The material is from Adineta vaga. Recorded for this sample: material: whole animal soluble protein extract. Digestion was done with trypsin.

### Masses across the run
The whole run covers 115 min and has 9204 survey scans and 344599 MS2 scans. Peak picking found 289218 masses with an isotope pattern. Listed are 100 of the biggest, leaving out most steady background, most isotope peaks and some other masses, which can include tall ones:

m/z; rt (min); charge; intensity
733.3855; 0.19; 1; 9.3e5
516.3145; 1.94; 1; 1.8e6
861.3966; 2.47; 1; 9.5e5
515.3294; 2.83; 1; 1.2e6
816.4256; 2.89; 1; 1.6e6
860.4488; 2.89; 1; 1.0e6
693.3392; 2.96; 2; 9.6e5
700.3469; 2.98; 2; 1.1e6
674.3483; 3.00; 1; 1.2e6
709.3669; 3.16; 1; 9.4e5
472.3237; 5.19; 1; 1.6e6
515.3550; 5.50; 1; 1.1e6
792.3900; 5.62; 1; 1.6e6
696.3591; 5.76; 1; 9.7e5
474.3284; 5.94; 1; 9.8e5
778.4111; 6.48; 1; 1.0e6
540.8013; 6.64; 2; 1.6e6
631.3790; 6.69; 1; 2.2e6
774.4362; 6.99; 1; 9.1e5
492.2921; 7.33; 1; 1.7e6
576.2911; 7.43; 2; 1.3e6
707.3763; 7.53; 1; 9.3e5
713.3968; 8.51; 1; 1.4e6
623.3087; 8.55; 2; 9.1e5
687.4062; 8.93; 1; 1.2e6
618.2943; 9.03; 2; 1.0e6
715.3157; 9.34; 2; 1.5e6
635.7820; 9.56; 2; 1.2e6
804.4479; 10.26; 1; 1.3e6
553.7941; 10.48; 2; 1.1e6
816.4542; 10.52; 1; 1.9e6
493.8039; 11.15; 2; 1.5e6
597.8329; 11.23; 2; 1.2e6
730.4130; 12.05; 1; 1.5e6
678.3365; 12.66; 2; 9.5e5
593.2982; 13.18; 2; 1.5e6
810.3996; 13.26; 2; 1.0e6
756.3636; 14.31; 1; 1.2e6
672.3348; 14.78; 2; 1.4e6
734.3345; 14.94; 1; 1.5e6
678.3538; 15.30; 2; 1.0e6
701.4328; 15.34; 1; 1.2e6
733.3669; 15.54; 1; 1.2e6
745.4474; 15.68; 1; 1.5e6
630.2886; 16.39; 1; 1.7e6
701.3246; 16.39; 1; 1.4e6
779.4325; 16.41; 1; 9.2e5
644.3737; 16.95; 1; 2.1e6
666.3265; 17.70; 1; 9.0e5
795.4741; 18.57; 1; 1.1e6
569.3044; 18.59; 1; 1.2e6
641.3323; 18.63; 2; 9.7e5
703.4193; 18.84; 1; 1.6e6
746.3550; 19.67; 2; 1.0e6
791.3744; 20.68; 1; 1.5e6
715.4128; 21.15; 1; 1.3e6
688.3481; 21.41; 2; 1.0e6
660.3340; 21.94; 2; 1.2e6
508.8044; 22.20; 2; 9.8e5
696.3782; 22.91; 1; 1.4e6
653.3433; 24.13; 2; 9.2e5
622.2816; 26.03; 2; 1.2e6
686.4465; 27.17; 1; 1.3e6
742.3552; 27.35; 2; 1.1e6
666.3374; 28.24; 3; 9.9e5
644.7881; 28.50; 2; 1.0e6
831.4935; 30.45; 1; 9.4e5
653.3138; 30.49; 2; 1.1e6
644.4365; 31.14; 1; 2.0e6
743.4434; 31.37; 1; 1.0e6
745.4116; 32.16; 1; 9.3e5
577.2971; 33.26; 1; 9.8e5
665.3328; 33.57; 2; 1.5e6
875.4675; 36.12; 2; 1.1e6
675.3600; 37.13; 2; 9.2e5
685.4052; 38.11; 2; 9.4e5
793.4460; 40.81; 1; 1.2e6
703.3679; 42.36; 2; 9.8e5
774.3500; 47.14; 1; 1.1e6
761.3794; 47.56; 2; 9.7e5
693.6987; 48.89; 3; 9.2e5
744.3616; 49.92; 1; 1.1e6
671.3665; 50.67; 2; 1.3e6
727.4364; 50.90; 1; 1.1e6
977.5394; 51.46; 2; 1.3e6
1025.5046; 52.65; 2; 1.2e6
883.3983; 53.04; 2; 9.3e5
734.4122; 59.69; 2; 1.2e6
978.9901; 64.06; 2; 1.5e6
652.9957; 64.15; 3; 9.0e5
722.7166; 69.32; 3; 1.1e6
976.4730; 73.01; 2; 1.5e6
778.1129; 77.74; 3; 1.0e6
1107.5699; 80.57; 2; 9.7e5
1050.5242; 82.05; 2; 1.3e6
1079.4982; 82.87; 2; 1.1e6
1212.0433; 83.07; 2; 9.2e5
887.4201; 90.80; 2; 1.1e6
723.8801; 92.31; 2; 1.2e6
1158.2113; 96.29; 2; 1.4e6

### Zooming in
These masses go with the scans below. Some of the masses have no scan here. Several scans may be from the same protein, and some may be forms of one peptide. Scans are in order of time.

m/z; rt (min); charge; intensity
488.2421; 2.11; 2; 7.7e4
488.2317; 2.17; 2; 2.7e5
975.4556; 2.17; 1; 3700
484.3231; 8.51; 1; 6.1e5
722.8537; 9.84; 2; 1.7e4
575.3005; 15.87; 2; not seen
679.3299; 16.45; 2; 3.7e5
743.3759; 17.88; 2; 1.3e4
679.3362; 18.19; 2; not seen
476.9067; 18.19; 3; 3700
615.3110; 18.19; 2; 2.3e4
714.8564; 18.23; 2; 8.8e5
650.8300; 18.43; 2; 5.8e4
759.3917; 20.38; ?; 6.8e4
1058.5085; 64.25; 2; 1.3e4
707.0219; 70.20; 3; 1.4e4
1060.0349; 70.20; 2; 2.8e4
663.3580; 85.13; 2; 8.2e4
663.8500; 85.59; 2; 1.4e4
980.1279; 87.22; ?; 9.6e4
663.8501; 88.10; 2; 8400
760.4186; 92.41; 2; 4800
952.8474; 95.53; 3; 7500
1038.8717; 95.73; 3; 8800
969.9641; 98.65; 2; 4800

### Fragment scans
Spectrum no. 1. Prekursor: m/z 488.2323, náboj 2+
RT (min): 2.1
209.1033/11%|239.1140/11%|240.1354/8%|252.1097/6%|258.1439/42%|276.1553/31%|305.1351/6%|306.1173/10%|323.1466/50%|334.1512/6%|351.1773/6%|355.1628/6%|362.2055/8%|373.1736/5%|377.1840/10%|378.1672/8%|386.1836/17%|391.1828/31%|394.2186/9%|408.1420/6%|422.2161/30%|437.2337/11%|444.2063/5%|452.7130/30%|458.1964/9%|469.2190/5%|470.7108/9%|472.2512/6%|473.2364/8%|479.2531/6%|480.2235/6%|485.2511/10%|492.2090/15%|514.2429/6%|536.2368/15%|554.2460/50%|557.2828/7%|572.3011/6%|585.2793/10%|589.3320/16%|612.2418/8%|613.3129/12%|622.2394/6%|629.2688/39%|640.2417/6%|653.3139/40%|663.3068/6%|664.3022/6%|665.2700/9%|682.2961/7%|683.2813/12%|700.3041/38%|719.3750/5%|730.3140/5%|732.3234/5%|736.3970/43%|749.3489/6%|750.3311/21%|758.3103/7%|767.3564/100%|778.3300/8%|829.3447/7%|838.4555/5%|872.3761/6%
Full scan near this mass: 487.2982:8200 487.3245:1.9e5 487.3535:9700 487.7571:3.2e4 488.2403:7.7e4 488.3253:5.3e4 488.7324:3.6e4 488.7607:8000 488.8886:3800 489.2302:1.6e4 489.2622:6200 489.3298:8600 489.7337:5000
Interpretation: AHNVYDEK
ID confidence: high
Peak identities: 209.1033 [b2], 252.1097 [int(HN)], 258.1439 [y2-H2O], 276.1553 [y2], 305.1351 [b3-H2O], 306.1173 [b3-NH3], 323.1466 [b3], 351.1773 [int(HNV)], 373.1736 [y3-H2O], 377.1840 [int(NVY)], 378.1672 [int(VYD)], 391.1828 [y3], 394.2186 [a4], 408.1420 [int(YDE)], 422.2161 [b4], 452.7130 [y7^2+], 492.2090 [int(NVYD)], 514.2429 [int(HNVY)], 536.2368 [y4-H2O], 554.2460 [y4], 557.2828 [a5], 585.2793 [b5], 653.3139 [y5], 682.2961 [b6-H2O], 683.2813 [b6-NH3], 700.3041 [b6], 749.3489 [y6-H2O], 750.3311 [y6-NH3], 767.3564 [y6], 829.3447 [b7]
Probably mixed in: THFVQSQK [z=2] - 239.1140 [b2], 362.2055 [y3], 386.1836 [b3], 485.2511 [b4], 589.3320 [y5], 613.3129 [b5], 736.3970 [y6]

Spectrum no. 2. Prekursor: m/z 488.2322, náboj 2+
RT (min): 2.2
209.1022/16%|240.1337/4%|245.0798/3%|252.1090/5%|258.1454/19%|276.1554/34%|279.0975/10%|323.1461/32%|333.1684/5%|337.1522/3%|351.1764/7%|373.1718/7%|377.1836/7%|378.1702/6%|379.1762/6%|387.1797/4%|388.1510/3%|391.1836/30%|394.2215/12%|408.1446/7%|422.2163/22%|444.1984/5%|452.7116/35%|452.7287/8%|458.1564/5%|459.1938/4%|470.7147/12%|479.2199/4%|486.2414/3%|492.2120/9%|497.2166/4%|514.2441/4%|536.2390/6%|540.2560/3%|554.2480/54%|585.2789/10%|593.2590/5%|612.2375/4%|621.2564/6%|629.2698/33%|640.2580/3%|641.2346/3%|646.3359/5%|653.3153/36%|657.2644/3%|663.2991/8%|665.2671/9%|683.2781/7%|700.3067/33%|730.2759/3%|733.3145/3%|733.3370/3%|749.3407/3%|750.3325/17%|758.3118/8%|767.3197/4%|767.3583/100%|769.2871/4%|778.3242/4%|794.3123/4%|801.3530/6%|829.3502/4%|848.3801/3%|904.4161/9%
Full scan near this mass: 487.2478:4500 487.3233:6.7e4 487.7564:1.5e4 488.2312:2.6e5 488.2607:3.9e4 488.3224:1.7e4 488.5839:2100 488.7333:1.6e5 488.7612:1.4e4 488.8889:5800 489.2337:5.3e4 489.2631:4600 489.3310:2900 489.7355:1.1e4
Same precursor as scan 1 and at about the same time. Shared peaks include that scan's b6, b7, y2, y3, y4, y5, y6 and y7^2+.
Interpretation: AHNVYDEK
ID confidence: high
Peak identities: 209.1022 [b2], 252.1090 [int(HN)], 258.1454 [y2-H2O], 276.1554 [y2], 279.0975 [int(YD)], 323.1461 [b3], 351.1764 [int(HNV)], 373.1718 [y3-H2O], 377.1836 [int(NVY)], 391.1836 [y3], 394.2215 [a4], 422.2163 [b4], 444.1984 [y7-NH3^2+], 452.7116 [y7^2+], 479.2199 [p-H2O^2+], 492.2120 [int(NVYD)], 514.2441 [int(HNVY)], 536.2390 [y4-H2O], 554.2480 [y4], 585.2789 [b5], 653.3153 [y5], 683.2781 [b6-NH3], 700.3067 [b6], 749.3407 [y6-H2O], 750.3325 [y6-NH3], 767.3583 [y6], 801.3530 [a7], 829.3502 [b7], 904.4161 [y7]

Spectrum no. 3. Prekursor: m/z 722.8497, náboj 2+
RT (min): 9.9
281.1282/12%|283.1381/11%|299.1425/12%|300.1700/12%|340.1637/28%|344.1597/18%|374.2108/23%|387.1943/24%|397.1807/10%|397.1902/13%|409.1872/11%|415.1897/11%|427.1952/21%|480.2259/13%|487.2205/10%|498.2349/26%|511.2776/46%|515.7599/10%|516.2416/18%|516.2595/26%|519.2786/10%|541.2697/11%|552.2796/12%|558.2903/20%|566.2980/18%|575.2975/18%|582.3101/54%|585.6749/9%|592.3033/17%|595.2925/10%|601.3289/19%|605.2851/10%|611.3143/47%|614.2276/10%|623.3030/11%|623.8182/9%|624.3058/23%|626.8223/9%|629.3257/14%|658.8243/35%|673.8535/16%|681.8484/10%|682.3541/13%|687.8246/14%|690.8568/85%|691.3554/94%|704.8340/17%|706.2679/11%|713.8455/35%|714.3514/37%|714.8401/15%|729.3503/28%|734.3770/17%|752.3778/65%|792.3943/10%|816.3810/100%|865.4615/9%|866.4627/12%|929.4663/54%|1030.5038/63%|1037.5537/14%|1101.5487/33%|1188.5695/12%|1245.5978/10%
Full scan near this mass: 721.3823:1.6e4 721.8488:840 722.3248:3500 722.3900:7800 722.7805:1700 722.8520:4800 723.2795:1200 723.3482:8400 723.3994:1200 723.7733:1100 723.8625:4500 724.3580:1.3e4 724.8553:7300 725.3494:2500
Interpretation: AGAGSATLSM[Oxidation]AHAGAR
ID confidence: high
Peak identities: 344.1597 [b5], 374.2108 [y4], 397.1807 [b6-H2O], 415.1897 [b6], 498.2349 [b7-H2O], 511.2776 [y5], 515.7599 [y10^2+], 516.2416 [b7], 582.3101 [y6], 601.3289 [a8], 611.3143 [b8-H2O], 623.3030 [y13^2+], 626.8223 [y14-CH4SO^2+], 629.3257 [b8], 658.8243 [y14^2+], 690.8568 [p-CH4SO^2+], 691.3554 [p-CH4SO^2+ isotope], 713.8455 [p-H2O^2+], 714.3514 [p-NH3^2+], 729.3503 [y7], 752.3778 [y8-CH4SO], 816.3810 [y8], 865.4615 [y9-CH4SO], 929.4663 [y9], 1030.5038 [y10], 1037.5537 [y11-CH4SO], 1101.5487 [y11], 1188.5695 [y12], 1245.5978 [y13]

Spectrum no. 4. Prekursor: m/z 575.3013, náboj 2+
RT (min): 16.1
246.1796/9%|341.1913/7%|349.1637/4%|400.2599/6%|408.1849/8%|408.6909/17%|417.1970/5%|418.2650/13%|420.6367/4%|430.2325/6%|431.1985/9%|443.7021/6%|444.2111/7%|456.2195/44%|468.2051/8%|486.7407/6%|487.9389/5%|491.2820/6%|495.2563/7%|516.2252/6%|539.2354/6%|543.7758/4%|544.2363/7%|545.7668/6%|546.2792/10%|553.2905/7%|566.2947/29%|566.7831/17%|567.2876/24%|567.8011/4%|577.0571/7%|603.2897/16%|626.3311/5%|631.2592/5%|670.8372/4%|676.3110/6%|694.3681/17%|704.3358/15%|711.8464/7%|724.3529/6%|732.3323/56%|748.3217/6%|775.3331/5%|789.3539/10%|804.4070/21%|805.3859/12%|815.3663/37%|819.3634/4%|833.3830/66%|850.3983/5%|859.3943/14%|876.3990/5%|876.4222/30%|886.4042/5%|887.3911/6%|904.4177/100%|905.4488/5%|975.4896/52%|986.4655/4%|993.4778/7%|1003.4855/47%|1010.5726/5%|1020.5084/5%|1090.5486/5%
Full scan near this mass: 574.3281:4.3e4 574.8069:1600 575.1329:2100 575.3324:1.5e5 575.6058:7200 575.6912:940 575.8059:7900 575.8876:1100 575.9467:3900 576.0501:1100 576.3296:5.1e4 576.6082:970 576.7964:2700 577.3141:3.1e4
Interpretation: RP[Oxidation]ADFETAVK
ID confidence: medium
Peak identities: 246.1796 [y2], 341.1913 [b3], 400.2599 [y4-H2O], 408.1849 [b7-H2O^2+], 417.1970 [b7^2+], 418.2650 [y4], 443.7021 [b8-H2O^2+], 456.2195 [b4], 566.2947 [p-H2O^2+], 566.7831 [p-NH3^2+], 567.2876 [p-NH3^2+ isotope], 603.2897 [b5], 694.3681 [y6], 704.3358 [a6], 732.3323 [b6], 805.3859 [a7], 815.3663 [b7-H2O], 833.3830 [b7], 876.4222 [a8], 886.4042 [b8-H2O], 887.3911 [b8-NH3], 904.4177 [b8], 975.4896 [y9-H2O], 986.4655 [b9-NH3], 993.4778 [y9], 1003.4855 [b9]

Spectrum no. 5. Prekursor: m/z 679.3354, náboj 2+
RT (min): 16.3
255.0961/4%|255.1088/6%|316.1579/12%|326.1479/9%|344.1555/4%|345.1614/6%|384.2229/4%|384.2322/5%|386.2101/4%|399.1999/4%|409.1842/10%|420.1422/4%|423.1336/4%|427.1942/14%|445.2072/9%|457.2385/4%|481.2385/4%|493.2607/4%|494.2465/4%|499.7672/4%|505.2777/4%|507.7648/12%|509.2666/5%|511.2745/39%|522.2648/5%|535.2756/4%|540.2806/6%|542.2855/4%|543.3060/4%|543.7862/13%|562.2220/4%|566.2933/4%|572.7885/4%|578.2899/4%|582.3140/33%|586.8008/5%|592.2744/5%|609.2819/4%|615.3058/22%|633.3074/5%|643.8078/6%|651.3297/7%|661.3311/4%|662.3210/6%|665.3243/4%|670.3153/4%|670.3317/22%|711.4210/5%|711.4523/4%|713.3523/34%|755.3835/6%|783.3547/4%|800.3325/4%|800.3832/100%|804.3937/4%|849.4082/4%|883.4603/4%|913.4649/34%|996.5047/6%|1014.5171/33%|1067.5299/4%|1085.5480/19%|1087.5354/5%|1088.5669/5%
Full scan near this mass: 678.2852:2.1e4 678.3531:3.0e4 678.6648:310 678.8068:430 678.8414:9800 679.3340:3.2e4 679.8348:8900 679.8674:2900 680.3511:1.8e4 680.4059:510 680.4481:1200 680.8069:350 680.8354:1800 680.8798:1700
Relative to scan 3, the neutral mass is about 87.03 Da lighter. Shared peaks include that scan's y5 and y6. Shifted by that mass, divided by the ion's charge: scan 3's y11 to 1014.5171 (y10 here), y14^2+ to 615.3058 (y13^2+ here).
Interpretation: GAGSATLSMAHAGAR
ID confidence: high
Peak identities: 255.1088 [b4-H2O], 326.1479 [b5-H2O], 344.1555 [b5], 427.1942 [b6-H2O], 445.2072 [b6], 457.2385 [y9^2+], 494.2465 [y5-NH3], 507.7648 [y10^2+], 511.2745 [y5], 540.2806 [b7-H2O], 578.2899 [y12-NH3^2+], 582.3140 [y6], 586.8008 [y12^2+], 592.2744 [b14^2+], 615.3058 [y13^2+], 670.3317 [p-H2O^2+], 713.3523 [y7], 783.3547 [y8-NH3], 800.3832 [y8], 913.4649 [y9], 996.5047 [y10-H2O], 1014.5171 [y10], 1067.5299 [y11-H2O], 1085.5480 [y11]

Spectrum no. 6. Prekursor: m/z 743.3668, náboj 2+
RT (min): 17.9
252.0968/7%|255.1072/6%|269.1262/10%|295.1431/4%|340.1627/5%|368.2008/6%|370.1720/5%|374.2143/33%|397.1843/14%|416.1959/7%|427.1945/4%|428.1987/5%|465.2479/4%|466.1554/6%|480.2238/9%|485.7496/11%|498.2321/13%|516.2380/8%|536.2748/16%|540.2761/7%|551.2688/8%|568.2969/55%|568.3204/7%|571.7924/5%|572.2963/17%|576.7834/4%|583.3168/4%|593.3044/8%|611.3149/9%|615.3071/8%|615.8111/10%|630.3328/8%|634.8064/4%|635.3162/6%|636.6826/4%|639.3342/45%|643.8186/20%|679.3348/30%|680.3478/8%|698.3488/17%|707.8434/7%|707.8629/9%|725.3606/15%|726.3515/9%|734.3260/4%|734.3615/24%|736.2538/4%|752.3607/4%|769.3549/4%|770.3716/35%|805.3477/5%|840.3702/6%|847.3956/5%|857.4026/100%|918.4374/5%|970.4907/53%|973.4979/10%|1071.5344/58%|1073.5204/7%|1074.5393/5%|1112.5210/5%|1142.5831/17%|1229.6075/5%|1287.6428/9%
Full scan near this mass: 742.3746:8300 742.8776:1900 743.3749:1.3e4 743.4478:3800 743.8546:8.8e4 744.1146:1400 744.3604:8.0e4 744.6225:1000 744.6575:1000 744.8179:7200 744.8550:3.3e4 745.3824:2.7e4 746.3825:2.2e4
Relative to scan 3, this peptide measures about 41.03 Da heavier. Shared peaks include scan 3's b7 and y4. Shifted by that mass, divided by the ion's charge: scan 3's y7 to 770.3716, y8 to 857.4026, y9 to 970.4907, y10 to 1071.5344, y10^2+ to 536.2748.
Interpretation: AGAGSATLSMAH[Carbamidomethyl]AGAR
ID confidence: fairly high
Peak identities: 374.2143 [y4], 397.1843 [b6-H2O], 485.7496 [y9^2+], 498.2321 [b7-H2O], 516.2380 [b7], 536.2748 [y10^2+], 551.2688 [y5-NH3], 568.2969 [y5], 571.7924 [y11^2+], 611.3149 [b8-H2O], 615.3071 [y12^2+], 615.8111 [y12^2+ isotope], 634.8064 [y13-H2O^2+], 635.3162 [y13-NH3^2+], 639.3342 [y6], 643.8186 [y13^2+], 679.3348 [y14^2+], 698.3488 [b9-H2O], 707.8434 [y15^2+], 734.3615 [p-H2O^2+], 770.3716 [y7], 840.3702 [y8-NH3], 847.3956 [b10], 857.4026 [y8], 918.4374 [b11], 970.4907 [y9], 1071.5344 [y10], 1112.5210 [b12], 1142.5831 [y11], 1229.6075 [y12]

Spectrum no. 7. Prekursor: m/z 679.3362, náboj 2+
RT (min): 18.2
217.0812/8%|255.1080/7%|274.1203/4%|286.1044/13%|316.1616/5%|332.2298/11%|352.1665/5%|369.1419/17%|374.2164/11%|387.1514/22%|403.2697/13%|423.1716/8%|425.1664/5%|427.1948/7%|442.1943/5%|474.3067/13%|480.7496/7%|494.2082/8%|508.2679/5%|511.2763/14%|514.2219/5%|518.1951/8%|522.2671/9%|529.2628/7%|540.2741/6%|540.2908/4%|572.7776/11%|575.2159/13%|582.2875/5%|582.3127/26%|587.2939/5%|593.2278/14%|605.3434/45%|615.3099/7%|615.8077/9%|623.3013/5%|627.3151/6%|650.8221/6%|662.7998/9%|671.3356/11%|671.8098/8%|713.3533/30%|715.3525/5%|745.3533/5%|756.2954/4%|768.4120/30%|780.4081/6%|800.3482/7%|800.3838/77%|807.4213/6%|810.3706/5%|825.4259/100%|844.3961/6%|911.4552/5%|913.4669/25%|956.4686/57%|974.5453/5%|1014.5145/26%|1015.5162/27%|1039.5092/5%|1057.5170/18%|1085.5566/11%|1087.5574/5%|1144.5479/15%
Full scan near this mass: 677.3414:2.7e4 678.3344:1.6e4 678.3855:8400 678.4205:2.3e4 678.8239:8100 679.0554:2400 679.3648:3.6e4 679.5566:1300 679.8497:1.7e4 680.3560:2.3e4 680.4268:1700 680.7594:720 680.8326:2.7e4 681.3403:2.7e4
Same precursor as scan 5, but 2 min later. The peaks in common include that scan's y5, y6, y7, y8, y9, y10, y11 and y13^2+.
Interpretation: GAGSATLSMAHAGAR
ID confidence: high
Peak identities: 255.1080 [b4-H2O], 374.2164 [y4], 427.1948 [b6-H2O], 511.2763 [y5], 540.2741 [b7-H2O], 582.3127 [y6], 615.3099 [y13^2+], 615.8077 [y13^2+ isotope], 627.3151 [b8-H2O], 650.8221 [y14^2+], 713.3533 [y7], 800.3838 [y8], 913.4669 [y9], 1014.5145 [y10], 1015.5162 [y10 isotope], 1085.5566 [y11]

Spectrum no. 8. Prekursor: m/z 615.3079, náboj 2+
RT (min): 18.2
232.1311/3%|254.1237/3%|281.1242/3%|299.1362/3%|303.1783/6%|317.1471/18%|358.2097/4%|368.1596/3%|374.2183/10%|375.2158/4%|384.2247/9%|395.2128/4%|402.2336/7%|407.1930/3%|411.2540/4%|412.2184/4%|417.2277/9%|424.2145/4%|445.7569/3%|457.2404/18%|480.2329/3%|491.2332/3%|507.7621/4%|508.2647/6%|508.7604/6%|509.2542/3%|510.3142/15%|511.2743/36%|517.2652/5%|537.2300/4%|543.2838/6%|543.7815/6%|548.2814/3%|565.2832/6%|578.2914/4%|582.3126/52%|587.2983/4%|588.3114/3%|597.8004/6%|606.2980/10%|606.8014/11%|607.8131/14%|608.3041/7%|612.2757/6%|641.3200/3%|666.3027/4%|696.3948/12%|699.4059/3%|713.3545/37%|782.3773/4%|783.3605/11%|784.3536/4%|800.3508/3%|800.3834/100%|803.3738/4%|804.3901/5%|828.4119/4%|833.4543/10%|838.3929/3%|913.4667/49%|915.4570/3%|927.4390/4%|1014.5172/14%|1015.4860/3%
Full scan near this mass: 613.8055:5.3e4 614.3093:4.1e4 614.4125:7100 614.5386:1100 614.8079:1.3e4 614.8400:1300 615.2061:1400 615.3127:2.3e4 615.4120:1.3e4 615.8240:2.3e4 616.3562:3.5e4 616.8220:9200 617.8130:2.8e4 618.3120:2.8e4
Against scan 5, the neutral mass is about 128.06 Da lighter. Recurring here: that scan's y5, y6, y7, y8, y9, y9^2+, y10 and y10^2+. Shifted by that mass: scan 5's b6 to 317.1471 (b4 here).
Interpretation: GSATLSMAHAGAR
ID confidence: high
Peak identities: 299.1362 [b4-H2O], 303.1783 [y3], 317.1471 [b4], 374.2183 [y4], 412.2184 [b5-H2O], 457.2404 [y9^2+], 507.7621 [y10^2+], 511.2743 [y5], 517.2652 [b6], 543.2838 [y11^2+], 543.7815 [y11^2+ isotope], 565.2832 [y6-NH3], 578.2914 [y12-NH3^2+], 582.3126 [y6], 606.2980 [p-H2O^2+], 606.8014 [p-NH3^2+], 713.3545 [y7], 782.3773 [y8-H2O], 783.3605 [y8-NH3], 800.3834 [y8], 838.3929 [b9-H2O], 913.4667 [y9], 927.4390 [b10], 1014.5172 [y10]

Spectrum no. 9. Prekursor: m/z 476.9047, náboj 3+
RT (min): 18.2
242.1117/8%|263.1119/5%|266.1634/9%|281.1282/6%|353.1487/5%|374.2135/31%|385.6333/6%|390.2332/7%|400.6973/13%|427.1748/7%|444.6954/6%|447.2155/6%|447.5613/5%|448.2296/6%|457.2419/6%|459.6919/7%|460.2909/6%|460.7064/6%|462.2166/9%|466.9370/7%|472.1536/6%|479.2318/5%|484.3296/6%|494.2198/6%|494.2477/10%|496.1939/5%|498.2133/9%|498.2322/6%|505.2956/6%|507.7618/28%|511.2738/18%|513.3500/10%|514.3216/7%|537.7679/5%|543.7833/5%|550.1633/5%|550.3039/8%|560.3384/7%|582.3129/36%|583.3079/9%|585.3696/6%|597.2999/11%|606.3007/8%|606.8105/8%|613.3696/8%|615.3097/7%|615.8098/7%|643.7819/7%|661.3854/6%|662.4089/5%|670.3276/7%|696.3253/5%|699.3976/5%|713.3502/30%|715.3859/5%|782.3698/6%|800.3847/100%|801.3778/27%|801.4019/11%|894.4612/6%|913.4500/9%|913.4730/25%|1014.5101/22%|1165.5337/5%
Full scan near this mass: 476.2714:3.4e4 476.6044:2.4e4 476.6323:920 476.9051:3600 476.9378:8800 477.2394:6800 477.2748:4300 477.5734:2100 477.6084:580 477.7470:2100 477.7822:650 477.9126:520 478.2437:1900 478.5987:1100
Compared with scan 6, this peptide measures about 57.03 Da lighter. Shared peaks include that scan's y4. Moved by the same mass: that scan's y5 to 511.2738, y6 to 582.3129, y7 to 713.3502, y8 to 800.3847, y9 to 913.4730.
Interpretation: AGAGSATLSMAHAGAR
ID confidence: high
Peak identities: 374.2135 [y4], 400.6973 [y8^2+], 427.1748 [int(SMAH)], 448.2296 [y9-H2O^2+], 457.2419 [y9^2+], 494.2477 [y5-NH3], 498.2322 [b7-H2O], 507.7618 [y10^2+], 511.2738 [y5], 582.3129 [y6], 606.3007 [y13-H2O^2+], 615.3097 [y13^2+], 615.8098 [y13^2+ isotope], 670.3276 [y15-H2O^2+], 696.3253 [y7-NH3], 713.3502 [y7], 782.3698 [y8-H2O], 800.3847 [y8], 913.4730 [y9], 1014.5101 [y10], 1165.5337 [b14-H2O]

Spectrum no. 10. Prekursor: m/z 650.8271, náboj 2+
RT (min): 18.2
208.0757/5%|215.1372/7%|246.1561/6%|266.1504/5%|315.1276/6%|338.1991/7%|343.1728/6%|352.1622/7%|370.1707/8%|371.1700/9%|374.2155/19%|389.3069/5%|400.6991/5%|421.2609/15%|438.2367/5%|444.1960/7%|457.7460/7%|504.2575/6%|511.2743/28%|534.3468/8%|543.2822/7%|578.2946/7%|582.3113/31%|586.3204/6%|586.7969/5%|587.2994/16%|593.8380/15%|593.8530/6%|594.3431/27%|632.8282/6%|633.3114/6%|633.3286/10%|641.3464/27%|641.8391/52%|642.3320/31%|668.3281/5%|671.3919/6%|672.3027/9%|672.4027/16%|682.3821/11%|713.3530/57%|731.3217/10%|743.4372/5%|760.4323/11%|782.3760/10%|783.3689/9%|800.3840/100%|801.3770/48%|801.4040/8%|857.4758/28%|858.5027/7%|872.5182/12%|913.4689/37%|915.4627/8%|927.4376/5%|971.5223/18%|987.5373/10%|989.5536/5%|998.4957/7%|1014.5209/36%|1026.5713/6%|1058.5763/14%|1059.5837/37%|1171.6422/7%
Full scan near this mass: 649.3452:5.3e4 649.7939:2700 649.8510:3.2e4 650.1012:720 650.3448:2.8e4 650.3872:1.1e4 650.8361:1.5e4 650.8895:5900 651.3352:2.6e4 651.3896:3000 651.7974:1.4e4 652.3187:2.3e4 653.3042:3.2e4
Relative to scan 5, the neutral mass is about 57.02 Da lighter. The peaks in common include that scan's y5, y6, y7, y8, y9, y10 and y12^2+.
Interpretation: AGSATLSMAHAGAR
ID confidence: high
Peak identities: 246.1561 [y2], 370.1707 [b5-H2O], 374.2155 [y4], 400.6991 [y8^2+], 511.2743 [y5], 543.2822 [y11^2+], 582.3113 [y6], 586.7969 [y12^2+], 713.3530 [y7], 782.3760 [y8-H2O], 800.3840 [y8], 913.4689 [y9], 927.4376 [b10], 1014.5209 [y10]

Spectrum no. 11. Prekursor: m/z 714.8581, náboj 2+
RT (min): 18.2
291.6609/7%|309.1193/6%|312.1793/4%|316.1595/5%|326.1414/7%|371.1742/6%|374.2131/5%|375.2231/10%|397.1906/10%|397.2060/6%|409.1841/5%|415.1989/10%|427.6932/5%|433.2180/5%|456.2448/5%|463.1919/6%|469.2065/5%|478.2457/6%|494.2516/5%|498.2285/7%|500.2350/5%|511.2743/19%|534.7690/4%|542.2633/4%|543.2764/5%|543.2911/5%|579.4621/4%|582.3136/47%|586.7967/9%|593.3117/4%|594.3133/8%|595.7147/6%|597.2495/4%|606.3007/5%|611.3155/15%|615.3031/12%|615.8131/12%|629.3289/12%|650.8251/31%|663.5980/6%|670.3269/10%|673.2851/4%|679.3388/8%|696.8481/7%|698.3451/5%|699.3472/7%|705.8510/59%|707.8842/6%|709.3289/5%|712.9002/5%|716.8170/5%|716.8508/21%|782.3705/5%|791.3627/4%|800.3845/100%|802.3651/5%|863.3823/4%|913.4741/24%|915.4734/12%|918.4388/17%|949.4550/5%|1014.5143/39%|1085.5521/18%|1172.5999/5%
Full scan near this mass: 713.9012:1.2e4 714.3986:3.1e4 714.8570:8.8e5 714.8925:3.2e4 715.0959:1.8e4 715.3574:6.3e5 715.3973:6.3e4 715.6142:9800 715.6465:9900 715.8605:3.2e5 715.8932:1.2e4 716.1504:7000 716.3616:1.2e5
Same neutral mass as scan 9, at another charge and at about the same time. Recurring here: scan 9's y4, y5, y6, y8, y9, y10 and y13^2+.
Interpretation: AGAGSATLSMAHAGAR
ID confidence: high
Peak identities: 326.1414 [b5-H2O], 374.2131 [y4], 397.1906 [b6-H2O], 415.1989 [b6], 494.2516 [y5-NH3], 498.2285 [b7-H2O], 511.2743 [y5], 534.7690 [y11-NH3^2+], 543.2764 [y11^2+], 582.3136 [y6], 586.7967 [y12^2+], 606.3007 [y13-H2O^2+], 611.3155 [b8-H2O], 615.3031 [y13^2+], 629.3289 [b8], 650.8251 [y14^2+], 670.3269 [y15-H2O^2+], 679.3388 [y15^2+], 698.3451 [b9-H2O], 705.8510 [p-H2O^2+], 782.3705 [y8-H2O], 800.3845 [y8], 913.4741 [y9], 918.4388 [b11], 1014.5143 [y10], 1085.5521 [y11], 1172.5999 [y12]

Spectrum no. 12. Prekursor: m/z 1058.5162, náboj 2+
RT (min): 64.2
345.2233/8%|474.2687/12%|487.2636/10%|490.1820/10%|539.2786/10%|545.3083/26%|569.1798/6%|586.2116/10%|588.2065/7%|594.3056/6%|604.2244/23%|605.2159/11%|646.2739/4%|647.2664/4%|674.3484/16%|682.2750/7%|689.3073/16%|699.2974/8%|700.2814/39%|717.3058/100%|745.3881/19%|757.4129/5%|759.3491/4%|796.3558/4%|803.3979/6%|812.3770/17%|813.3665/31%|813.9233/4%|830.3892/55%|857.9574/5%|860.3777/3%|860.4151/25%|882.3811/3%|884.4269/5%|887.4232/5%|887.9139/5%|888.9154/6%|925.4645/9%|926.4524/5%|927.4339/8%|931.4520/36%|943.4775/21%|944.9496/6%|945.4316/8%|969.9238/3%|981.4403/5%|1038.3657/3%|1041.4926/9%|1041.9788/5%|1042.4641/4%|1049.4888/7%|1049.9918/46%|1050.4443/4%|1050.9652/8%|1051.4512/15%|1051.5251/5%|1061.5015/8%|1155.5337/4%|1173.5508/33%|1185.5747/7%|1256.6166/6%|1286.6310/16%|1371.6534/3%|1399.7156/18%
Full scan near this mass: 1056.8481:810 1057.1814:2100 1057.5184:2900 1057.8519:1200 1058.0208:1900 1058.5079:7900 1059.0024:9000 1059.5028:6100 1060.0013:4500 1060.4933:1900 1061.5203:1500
Interpretation: ADTDSNIILNQADAEAEAVR
ID confidence: high
Peak identities: 345.2233 [y3], 474.2687 [y4], 490.1820 [b5], 545.3083 [y5], 586.2116 [b6-H2O], 604.2244 [b6], 674.3484 [y6], 689.3073 [a7], 699.2974 [b7-H2O], 700.2814 [b7-NH3], 717.3058 [b7], 745.3881 [y7], 812.3770 [b8-H2O], 813.3665 [b8-NH3], 813.9233 [y15^2+], 830.3892 [b8], 860.4151 [y8], 925.4645 [b9-H2O], 926.4524 [b9-NH3], 931.4520 [y9], 943.4775 [b9], 1041.4926 [y10-H2O], 1049.9918 [p-NH3^2+], 1155.5337 [y11-H2O], 1173.5508 [y11], 1185.5747 [b11], 1256.6166 [b12], 1286.6310 [y12], 1371.6534 [b13], 1399.7156 [y13]

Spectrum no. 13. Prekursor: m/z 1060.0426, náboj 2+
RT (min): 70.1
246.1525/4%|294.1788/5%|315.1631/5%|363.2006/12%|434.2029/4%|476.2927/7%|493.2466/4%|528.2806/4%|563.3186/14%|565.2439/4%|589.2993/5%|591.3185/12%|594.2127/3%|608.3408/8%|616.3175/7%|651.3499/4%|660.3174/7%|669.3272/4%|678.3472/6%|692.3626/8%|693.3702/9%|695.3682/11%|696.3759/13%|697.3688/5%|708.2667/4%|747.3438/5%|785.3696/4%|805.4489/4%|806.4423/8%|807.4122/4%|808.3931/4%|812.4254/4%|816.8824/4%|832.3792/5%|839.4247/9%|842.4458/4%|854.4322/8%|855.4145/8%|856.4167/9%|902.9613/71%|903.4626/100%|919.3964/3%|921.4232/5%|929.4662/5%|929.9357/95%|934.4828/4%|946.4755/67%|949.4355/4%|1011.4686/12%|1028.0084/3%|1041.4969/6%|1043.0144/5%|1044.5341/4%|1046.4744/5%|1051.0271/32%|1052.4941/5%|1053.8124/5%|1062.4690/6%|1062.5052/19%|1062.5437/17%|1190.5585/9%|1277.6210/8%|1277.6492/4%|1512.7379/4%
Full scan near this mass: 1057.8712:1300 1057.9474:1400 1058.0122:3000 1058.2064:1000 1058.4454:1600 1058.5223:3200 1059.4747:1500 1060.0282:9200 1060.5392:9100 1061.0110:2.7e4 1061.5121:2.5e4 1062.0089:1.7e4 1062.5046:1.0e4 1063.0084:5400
Interpretation: QVSPPVSFSQQELDSLTTR
ID confidence: high
Peak identities: 294.1788 [int(PPV)], 315.1631 [b3], 528.2806 [int(PPVSF)], 591.3185 [b6-NH3], 608.3408 [b6], 678.3472 [b7-NH3], 692.3626 [y6], 695.3682 [b7], 805.4489 [y7], 842.4458 [b8], 854.4322 [y15^2+], 902.9613 [y16^2+], 903.4626 [y16^2+ isotope], 929.4662 [b9], 934.4828 [y8], 946.4755 [y17^2+], 1044.5341 [y9-H2O], 1051.0271 [p-H2O^2+], 1062.5437 [y9], 1277.6210 [y11]

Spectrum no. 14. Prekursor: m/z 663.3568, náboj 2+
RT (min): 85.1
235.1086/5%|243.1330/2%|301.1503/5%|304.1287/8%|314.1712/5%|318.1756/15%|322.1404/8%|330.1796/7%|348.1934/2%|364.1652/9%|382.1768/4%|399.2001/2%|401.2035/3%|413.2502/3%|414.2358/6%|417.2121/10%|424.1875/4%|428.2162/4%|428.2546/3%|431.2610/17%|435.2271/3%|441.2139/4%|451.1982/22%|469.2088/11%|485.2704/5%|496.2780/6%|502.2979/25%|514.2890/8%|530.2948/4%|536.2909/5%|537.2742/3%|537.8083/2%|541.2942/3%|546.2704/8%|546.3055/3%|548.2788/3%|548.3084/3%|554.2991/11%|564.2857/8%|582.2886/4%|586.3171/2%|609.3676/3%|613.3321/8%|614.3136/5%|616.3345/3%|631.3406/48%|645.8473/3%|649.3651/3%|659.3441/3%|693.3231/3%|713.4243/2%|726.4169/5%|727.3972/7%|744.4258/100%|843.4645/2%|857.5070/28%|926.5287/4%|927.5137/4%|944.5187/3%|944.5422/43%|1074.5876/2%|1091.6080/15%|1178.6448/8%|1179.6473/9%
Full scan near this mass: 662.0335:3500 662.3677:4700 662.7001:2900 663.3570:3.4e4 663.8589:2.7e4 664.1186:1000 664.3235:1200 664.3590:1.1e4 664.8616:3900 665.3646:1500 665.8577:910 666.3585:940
Interpretation: FSFSILEALNGK
ID confidence: high
Peak identities: 235.1086 [b2], 243.1330 [int(LE)], 301.1503 [y3-NH3], 304.1287 [int(SFS-H2O)], 314.1712 [int(LEA)], 318.1756 [y3], 322.1404 [int(SFS)], 330.1796 [int(FSI-H2O)], 348.1934 [int(FSI)], 364.1652 [b3-H2O], 382.1768 [b3], 413.2502 [y4-H2O], 414.2358 [y4-NH3], 428.2162 [int(EALN)], 431.2610 [y4], 435.2271 [int(SFSI)], 441.2139 [a4], 451.1982 [b4-H2O], 469.2088 [b4], 485.2704 [y5-NH3], 502.2979 [y5], 546.3055 [y10^2+], 554.2991 [a5], 564.2857 [b5-H2O], 582.2886 [b5], 613.3321 [y6-H2O], 614.3136 [y6-NH3], 631.3406 [y6], 726.4169 [y7-H2O], 727.3972 [y7-NH3], 744.4258 [y7], 857.5070 [y8], 926.5287 [y9-H2O], 927.5137 [y9-NH3], 944.5422 [y9], 1074.5876 [y10-NH3], 1091.6080 [y10], 1178.6448 [y11], 1179.6473 [y11 isotope]

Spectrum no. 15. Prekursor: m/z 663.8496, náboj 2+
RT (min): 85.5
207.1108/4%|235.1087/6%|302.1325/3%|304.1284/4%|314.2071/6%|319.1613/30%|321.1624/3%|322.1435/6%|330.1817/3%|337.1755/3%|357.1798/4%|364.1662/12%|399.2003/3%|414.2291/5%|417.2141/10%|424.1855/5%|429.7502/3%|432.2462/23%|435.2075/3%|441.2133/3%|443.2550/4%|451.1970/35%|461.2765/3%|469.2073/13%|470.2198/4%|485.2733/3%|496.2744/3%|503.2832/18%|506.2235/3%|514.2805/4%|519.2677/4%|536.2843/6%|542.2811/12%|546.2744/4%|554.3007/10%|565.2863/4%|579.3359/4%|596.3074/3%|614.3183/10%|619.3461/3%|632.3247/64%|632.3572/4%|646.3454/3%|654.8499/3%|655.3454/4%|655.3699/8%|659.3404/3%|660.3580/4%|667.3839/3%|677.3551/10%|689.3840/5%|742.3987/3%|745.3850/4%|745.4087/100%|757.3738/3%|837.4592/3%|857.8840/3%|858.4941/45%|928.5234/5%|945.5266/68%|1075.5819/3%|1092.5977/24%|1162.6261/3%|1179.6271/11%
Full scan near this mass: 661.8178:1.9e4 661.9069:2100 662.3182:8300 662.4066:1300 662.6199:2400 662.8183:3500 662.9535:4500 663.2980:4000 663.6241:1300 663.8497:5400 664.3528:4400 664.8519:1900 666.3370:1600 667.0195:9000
Relative to scan 14, the neutral mass is about 0.99 Da heavier. The peaks in common include that scan's b2 and b4. Moved by the same mass: that scan's y3 to 319.1613, y4 to 432.2462, y5 to 503.2832, y6 to 632.3247, y7 to 745.4087.
Interpretation: FSFSILEALN[Deamidated]GK
ID confidence: fairly high
Peak identities: 207.1108 [a2], 235.1087 [b2], 302.1325 [y3-NH3], 314.2071 [int(SIL)], 319.1613 [y3], 357.1798 [int(ALN[Deamidated]G)], 364.1662 [b3-H2O], 429.7502 [y8^2+], 432.2462 [y4], 441.2133 [a4], 451.1970 [b4-H2O], 461.2765 [int(FSIL)], 469.2073 [b4], 503.2832 [y5], 614.3183 [y6-H2O], 632.3247 [y6], 654.8499 [p-H2O^2+], 655.3454 [p-H2O^2+ isotope], 745.4087 [y7], 858.4941 [y8], 945.5266 [y9], 1092.5977 [y10], 1179.6271 [y11]

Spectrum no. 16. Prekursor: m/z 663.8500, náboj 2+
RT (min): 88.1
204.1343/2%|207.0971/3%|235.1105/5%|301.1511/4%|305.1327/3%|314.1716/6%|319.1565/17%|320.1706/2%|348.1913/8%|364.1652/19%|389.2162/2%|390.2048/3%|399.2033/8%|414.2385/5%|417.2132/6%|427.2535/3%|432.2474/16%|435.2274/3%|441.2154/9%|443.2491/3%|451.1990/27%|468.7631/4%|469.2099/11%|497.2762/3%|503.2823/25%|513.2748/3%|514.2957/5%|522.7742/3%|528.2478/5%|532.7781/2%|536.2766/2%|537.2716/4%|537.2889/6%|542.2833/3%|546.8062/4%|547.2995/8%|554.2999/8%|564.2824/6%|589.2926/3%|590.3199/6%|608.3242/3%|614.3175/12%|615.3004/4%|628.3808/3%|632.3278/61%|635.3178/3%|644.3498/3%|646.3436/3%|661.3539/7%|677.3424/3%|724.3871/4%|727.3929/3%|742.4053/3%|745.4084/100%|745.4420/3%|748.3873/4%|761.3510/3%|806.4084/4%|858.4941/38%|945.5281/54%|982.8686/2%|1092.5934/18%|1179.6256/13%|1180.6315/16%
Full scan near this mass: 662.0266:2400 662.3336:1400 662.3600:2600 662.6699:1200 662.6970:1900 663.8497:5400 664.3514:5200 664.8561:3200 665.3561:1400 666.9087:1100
Same precursor as scan 15, but 3 min later. Shared peaks include scan 15's y4, y5, y6, y7, y8, y9, y10 and y11.
Interpretation: FSFSILEALN[Deamidated]GK
ID confidence: high
Peak identities: 204.1343 [y2], 235.1105 [b2], 301.1511 [y3-H2O], 314.1716 [int(LEA)], 319.1565 [y3], 348.1913 [int(FSI)], 364.1652 [b3-H2O], 414.2385 [y4-H2O], 427.2535 [int(ILEA)], 432.2474 [y4], 435.2274 [int(SFSI)], 441.2154 [a4], 443.2491 [int(SILE)], 451.1990 [b4-H2O], 469.2099 [b4], 503.2823 [y5], 546.8062 [y10^2+], 564.2824 [b5-H2O], 590.3199 [y11^2+], 614.3175 [y6-H2O], 615.3004 [y6-NH3], 632.3278 [y6], 727.3929 [y7-H2O], 745.4084 [y7], 806.4084 [b7-H2O], 858.4941 [y8], 945.5281 [y9], 1092.5934 [y10], 1179.6256 [y11], 1180.6315 [y11 isotope]

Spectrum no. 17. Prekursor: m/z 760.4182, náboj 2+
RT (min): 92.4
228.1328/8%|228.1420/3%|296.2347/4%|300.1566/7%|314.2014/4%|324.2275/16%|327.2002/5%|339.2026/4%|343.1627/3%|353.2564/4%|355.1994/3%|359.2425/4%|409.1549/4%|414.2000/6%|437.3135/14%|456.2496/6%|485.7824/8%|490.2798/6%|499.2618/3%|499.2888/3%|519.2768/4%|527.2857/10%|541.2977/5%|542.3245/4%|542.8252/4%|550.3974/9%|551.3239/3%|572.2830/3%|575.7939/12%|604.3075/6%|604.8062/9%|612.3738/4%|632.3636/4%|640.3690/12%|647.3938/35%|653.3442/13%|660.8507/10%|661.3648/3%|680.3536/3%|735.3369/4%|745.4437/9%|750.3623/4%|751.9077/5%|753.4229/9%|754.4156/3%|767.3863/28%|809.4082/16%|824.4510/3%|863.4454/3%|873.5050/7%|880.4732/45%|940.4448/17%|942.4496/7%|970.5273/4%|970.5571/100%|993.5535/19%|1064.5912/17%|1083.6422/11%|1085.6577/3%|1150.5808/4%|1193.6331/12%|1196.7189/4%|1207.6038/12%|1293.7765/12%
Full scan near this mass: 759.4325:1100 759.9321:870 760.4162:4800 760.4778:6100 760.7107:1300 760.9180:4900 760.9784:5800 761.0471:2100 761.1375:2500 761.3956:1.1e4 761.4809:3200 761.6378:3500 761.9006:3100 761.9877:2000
Interpretation: LNVEALLNYMAIR
ID confidence: high
Peak identities: 228.1328 [b2], 300.1566 [int(VEA)], 327.2002 [b3], 343.1627 [int(NVE)], 359.2425 [y3], 409.1549 [int(NYM)], 414.2000 [int(NVEA)], 456.2496 [b4], 490.2798 [y4], 499.2888 [a5], 527.2857 [b5], 612.3738 [a6], 640.3690 [b6], 653.3442 [y5], 750.3623 [y6-NH3], 751.9077 [p-NH3^2+], 767.3863 [y6], 863.4454 [y7-NH3], 880.4732 [y7], 993.5535 [y8], 1064.5912 [y9], 1193.6331 [y10]

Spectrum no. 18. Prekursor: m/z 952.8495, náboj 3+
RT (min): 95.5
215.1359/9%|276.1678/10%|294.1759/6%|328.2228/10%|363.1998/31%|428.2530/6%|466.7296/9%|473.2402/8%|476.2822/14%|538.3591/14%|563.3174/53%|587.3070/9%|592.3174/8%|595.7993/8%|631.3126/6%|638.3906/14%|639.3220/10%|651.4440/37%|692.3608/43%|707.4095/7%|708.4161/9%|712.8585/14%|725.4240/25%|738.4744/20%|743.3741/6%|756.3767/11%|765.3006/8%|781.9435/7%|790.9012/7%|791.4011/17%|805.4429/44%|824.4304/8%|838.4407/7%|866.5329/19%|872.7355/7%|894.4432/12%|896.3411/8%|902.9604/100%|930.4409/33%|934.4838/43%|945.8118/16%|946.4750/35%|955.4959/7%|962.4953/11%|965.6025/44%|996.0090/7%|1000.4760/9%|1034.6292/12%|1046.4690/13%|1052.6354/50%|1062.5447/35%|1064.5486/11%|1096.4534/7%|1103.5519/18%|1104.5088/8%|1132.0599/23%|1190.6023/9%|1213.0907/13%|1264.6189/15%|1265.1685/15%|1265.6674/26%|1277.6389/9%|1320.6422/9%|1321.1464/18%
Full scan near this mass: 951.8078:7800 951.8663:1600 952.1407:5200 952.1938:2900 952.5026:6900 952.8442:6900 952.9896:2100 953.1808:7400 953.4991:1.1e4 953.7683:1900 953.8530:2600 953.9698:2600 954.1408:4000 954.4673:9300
Against scan 13, this peptide measures about 737.46 Da heavier. Recurring here: that scan's y6, y7, y8, y9, y11, y16^2+ and y17^2+. Shifted by that mass: that scan's b3 to 1052.6354 (b10 here).
Interpretation: TIIPLLSQVSPPVSFSQQELDSLTTR
ID confidence: high
Peak identities: 215.1359 [b2], 276.1678 [y2], 328.2228 [b3], 428.2530 [int(LSQV)], 538.3591 [b5], 595.7993 [y10^2+], 638.3906 [int(PLLSQV)], 639.3220 [y11^2+], 651.4440 [b6], 692.3608 [y6], 712.8585 [y12^2+], 738.4744 [b7], 756.3767 [y13^2+], 805.4429 [y7], 866.5329 [b8], 894.4432 [y16-NH3^2+], 902.9604 [y16^2+], 934.4838 [y8], 946.4750 [y17^2+], 965.6025 [b9], 996.0090 [y18^2+], 1034.6292 [b10-H2O], 1052.6354 [b10], 1062.5447 [y9], 1103.5519 [y20^2+], 1190.6023 [y10], 1265.1685 [y23^2+], 1265.6674 [y23^2+ isotope], 1277.6389 [y11]

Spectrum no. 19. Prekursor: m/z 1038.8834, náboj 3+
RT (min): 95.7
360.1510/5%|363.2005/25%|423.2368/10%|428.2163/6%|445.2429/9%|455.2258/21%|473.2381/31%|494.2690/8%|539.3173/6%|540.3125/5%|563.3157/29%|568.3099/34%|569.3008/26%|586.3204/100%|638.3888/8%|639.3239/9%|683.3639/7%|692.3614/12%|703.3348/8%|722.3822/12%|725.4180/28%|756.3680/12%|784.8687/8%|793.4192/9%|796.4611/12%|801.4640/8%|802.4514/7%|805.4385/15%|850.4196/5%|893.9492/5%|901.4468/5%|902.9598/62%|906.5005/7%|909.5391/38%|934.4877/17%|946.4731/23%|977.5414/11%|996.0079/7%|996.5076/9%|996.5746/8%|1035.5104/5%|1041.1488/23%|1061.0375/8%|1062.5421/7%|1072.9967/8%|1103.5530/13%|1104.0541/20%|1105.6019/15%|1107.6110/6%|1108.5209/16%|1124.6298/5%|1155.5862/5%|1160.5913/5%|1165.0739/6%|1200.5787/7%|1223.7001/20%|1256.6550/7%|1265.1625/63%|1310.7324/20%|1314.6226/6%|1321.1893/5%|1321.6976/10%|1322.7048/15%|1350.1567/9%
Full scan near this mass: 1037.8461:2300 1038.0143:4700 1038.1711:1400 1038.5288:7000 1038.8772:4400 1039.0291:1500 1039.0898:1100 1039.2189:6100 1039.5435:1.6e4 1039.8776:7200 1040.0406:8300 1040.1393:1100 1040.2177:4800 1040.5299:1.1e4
Against scan 18, the neutral mass is about 258.10 Da heavier. Shared peaks include scan 18's y9, y11^2+, y13^2+, y16^2+, y17^2+, y18^2+, y20^2+ and y23^2+. Moved by the same mass: that scan's b2 to 473.2381 (b5 here), b3 to 586.3204 (b6 here), b5 to 796.4611 (b8 here), b6 to 909.5391 (b9 here), b7 to 996.5746 (b10 here).
Interpretation: SGNTIIPLLSQVSPPVSFSQQELDSLTTR
ID confidence: high
Peak identities: 360.1510 [b4], 445.2429 [a5], 455.2258 [b5-H2O], 473.2381 [b5], 539.3173 [int(PLLSQ)], 568.3099 [b6-H2O], 586.3204 [b6], 638.3888 [int(PLLSQV)], 639.3239 [y11^2+], 683.3639 [b7], 692.3614 [y6], 756.3680 [y13^2+], 796.4611 [b8], 805.4385 [y7], 893.9492 [y16-H2O^2+], 902.9598 [y16^2+], 909.5391 [b9], 934.4877 [y8], 946.4731 [y17^2+], 996.0079 [y18^2+], 996.5076 [y18^2+ isotope], 996.5746 [b10], 1062.5421 [y9], 1103.5530 [y20^2+], 1104.0541 [y20^2+ isotope], 1107.6110 [b11-NH3], 1124.6298 [b11], 1223.7001 [b12], 1256.6550 [y23-NH3^2+], 1265.1625 [y23^2+], 1310.7324 [b13], 1321.6976 [y24^2+]

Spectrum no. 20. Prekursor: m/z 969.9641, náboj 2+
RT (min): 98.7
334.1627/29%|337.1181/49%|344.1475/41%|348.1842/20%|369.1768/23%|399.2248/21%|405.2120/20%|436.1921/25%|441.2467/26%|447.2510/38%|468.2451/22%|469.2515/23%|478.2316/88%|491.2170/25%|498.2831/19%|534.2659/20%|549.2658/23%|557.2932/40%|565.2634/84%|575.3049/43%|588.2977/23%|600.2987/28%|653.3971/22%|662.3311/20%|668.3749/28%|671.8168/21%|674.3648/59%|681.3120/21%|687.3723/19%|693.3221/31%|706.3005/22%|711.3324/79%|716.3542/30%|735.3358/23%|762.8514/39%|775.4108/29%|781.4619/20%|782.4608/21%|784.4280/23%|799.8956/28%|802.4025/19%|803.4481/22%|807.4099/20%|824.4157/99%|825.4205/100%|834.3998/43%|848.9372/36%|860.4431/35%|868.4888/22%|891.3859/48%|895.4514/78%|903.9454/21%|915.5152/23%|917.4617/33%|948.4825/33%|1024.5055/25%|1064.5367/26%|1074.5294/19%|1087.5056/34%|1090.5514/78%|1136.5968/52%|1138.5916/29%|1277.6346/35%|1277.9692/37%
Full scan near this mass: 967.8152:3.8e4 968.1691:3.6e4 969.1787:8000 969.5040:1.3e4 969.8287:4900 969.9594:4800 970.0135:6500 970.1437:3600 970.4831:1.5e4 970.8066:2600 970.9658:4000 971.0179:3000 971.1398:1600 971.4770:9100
Interpretation: DDLFNTNATIVADLVSAC[Carbamidomethyl]
ID confidence: fairly high
Peak identities: 337.1181 [y3], 344.1475 [b3], 436.1921 [y4], 491.2170 [b4], 549.2658 [y5], 706.3005 [b6], 735.3358 [y7], 834.3998 [y8], 891.3859 [b8], 1087.5056 [b10-H2O]

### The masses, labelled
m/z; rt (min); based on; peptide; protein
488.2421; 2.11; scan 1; AHNVYDEK; Malate dehydrogenase (A0A819BM66)
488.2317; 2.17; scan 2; AHNVYDEK; Malate dehydrogenase (A0A819BM66)
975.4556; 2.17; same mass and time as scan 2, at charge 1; AHNVYDEK; Malate dehydrogenase (A0A819BM66)
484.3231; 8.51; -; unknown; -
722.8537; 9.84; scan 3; AGAGSATLSM[Oxidation]AHAGAR; Malate dehydrogenase (A0A819BM66)
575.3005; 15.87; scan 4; RP[Oxidation]ADFETAVK (uncertain); Membrane-bound transcription factor site-1 protease (A0A814XGW4), if the peptide is right
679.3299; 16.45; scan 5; GAGSATLSMAHAGAR; Malate dehydrogenase (A0A819BM66)
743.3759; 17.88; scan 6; AGAGSATLSMAH[Carbamidomethyl]AGAR; Malate dehydrogenase (A0A819BM66)
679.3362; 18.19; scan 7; GAGSATLSMAHAGAR; Malate dehydrogenase (A0A819BM66)
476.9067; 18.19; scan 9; AGAGSATLSMAHAGAR; Malate dehydrogenase (A0A819BM66)
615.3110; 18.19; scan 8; GSATLSMAHAGAR; Malate dehydrogenase (A0A819BM66)
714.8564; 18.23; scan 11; AGAGSATLSMAHAGAR; Malate dehydrogenase (A0A819BM66)
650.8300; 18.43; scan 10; AGSATLSMAHAGAR; Malate dehydrogenase (A0A819BM66)
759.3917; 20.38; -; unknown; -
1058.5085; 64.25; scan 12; ADTDSNIILNQADAEAEAVR; Membrane-bound transcription factor site-1 protease (A0A814XGW4)
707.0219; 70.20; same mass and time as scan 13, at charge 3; QVSPPVSFSQQELDSLTTR; Malate dehydrogenase (A0A819BM66)
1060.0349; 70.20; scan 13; QVSPPVSFSQQELDSLTTR; Malate dehydrogenase (A0A819BM66)
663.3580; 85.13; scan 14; FSFSILEALNGK; Malate dehydrogenase (A0A819BM66)
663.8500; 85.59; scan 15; FSFSILEALN[Deamidated]GK; Malate dehydrogenase (A0A819BM66)
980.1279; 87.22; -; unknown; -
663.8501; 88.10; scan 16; FSFSILEALN[Deamidated]GK; Malate dehydrogenase (A0A819BM66)
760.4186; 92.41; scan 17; LNVEALLNYMAIR; Membrane-bound transcription factor site-1 protease (A0A814XGW4)
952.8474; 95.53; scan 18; TIIPLLSQVSPPVSFSQQELDSLTTR; Malate dehydrogenase (A0A819BM66)
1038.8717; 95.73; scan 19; SGNTIIPLLSQVSPPVSFSQQELDSLTTR; Malate dehydrogenase (A0A819BM66)
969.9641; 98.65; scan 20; DDLFNTNATIVADLVSAC[Carbamidomethyl]; Malate dehydrogenase (A0A819BM66)

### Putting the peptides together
- Scans 1, 2, 3, 5, 6, 7, 8, 9, 10, 11, 13, 14, 15, 16, 18, 19 and 20: 10 peptides of Malate dehydrogenase (JYZ213_LOCUS32073, A0A819BM66, Adineta steineri). These scans cover residues 119-136, 165-172, 209-237 and 250-277 of its 350 residues.
- Scans 12 and 17: 2 peptides of Membrane-bound transcription factor site-1 protease (XAT740_LOCUS24396, A0A814XGW4, Adineta ricciae). These scans cover residues 228-247 and 266-278 of its 1444 residues. Scan 4 may belong here too.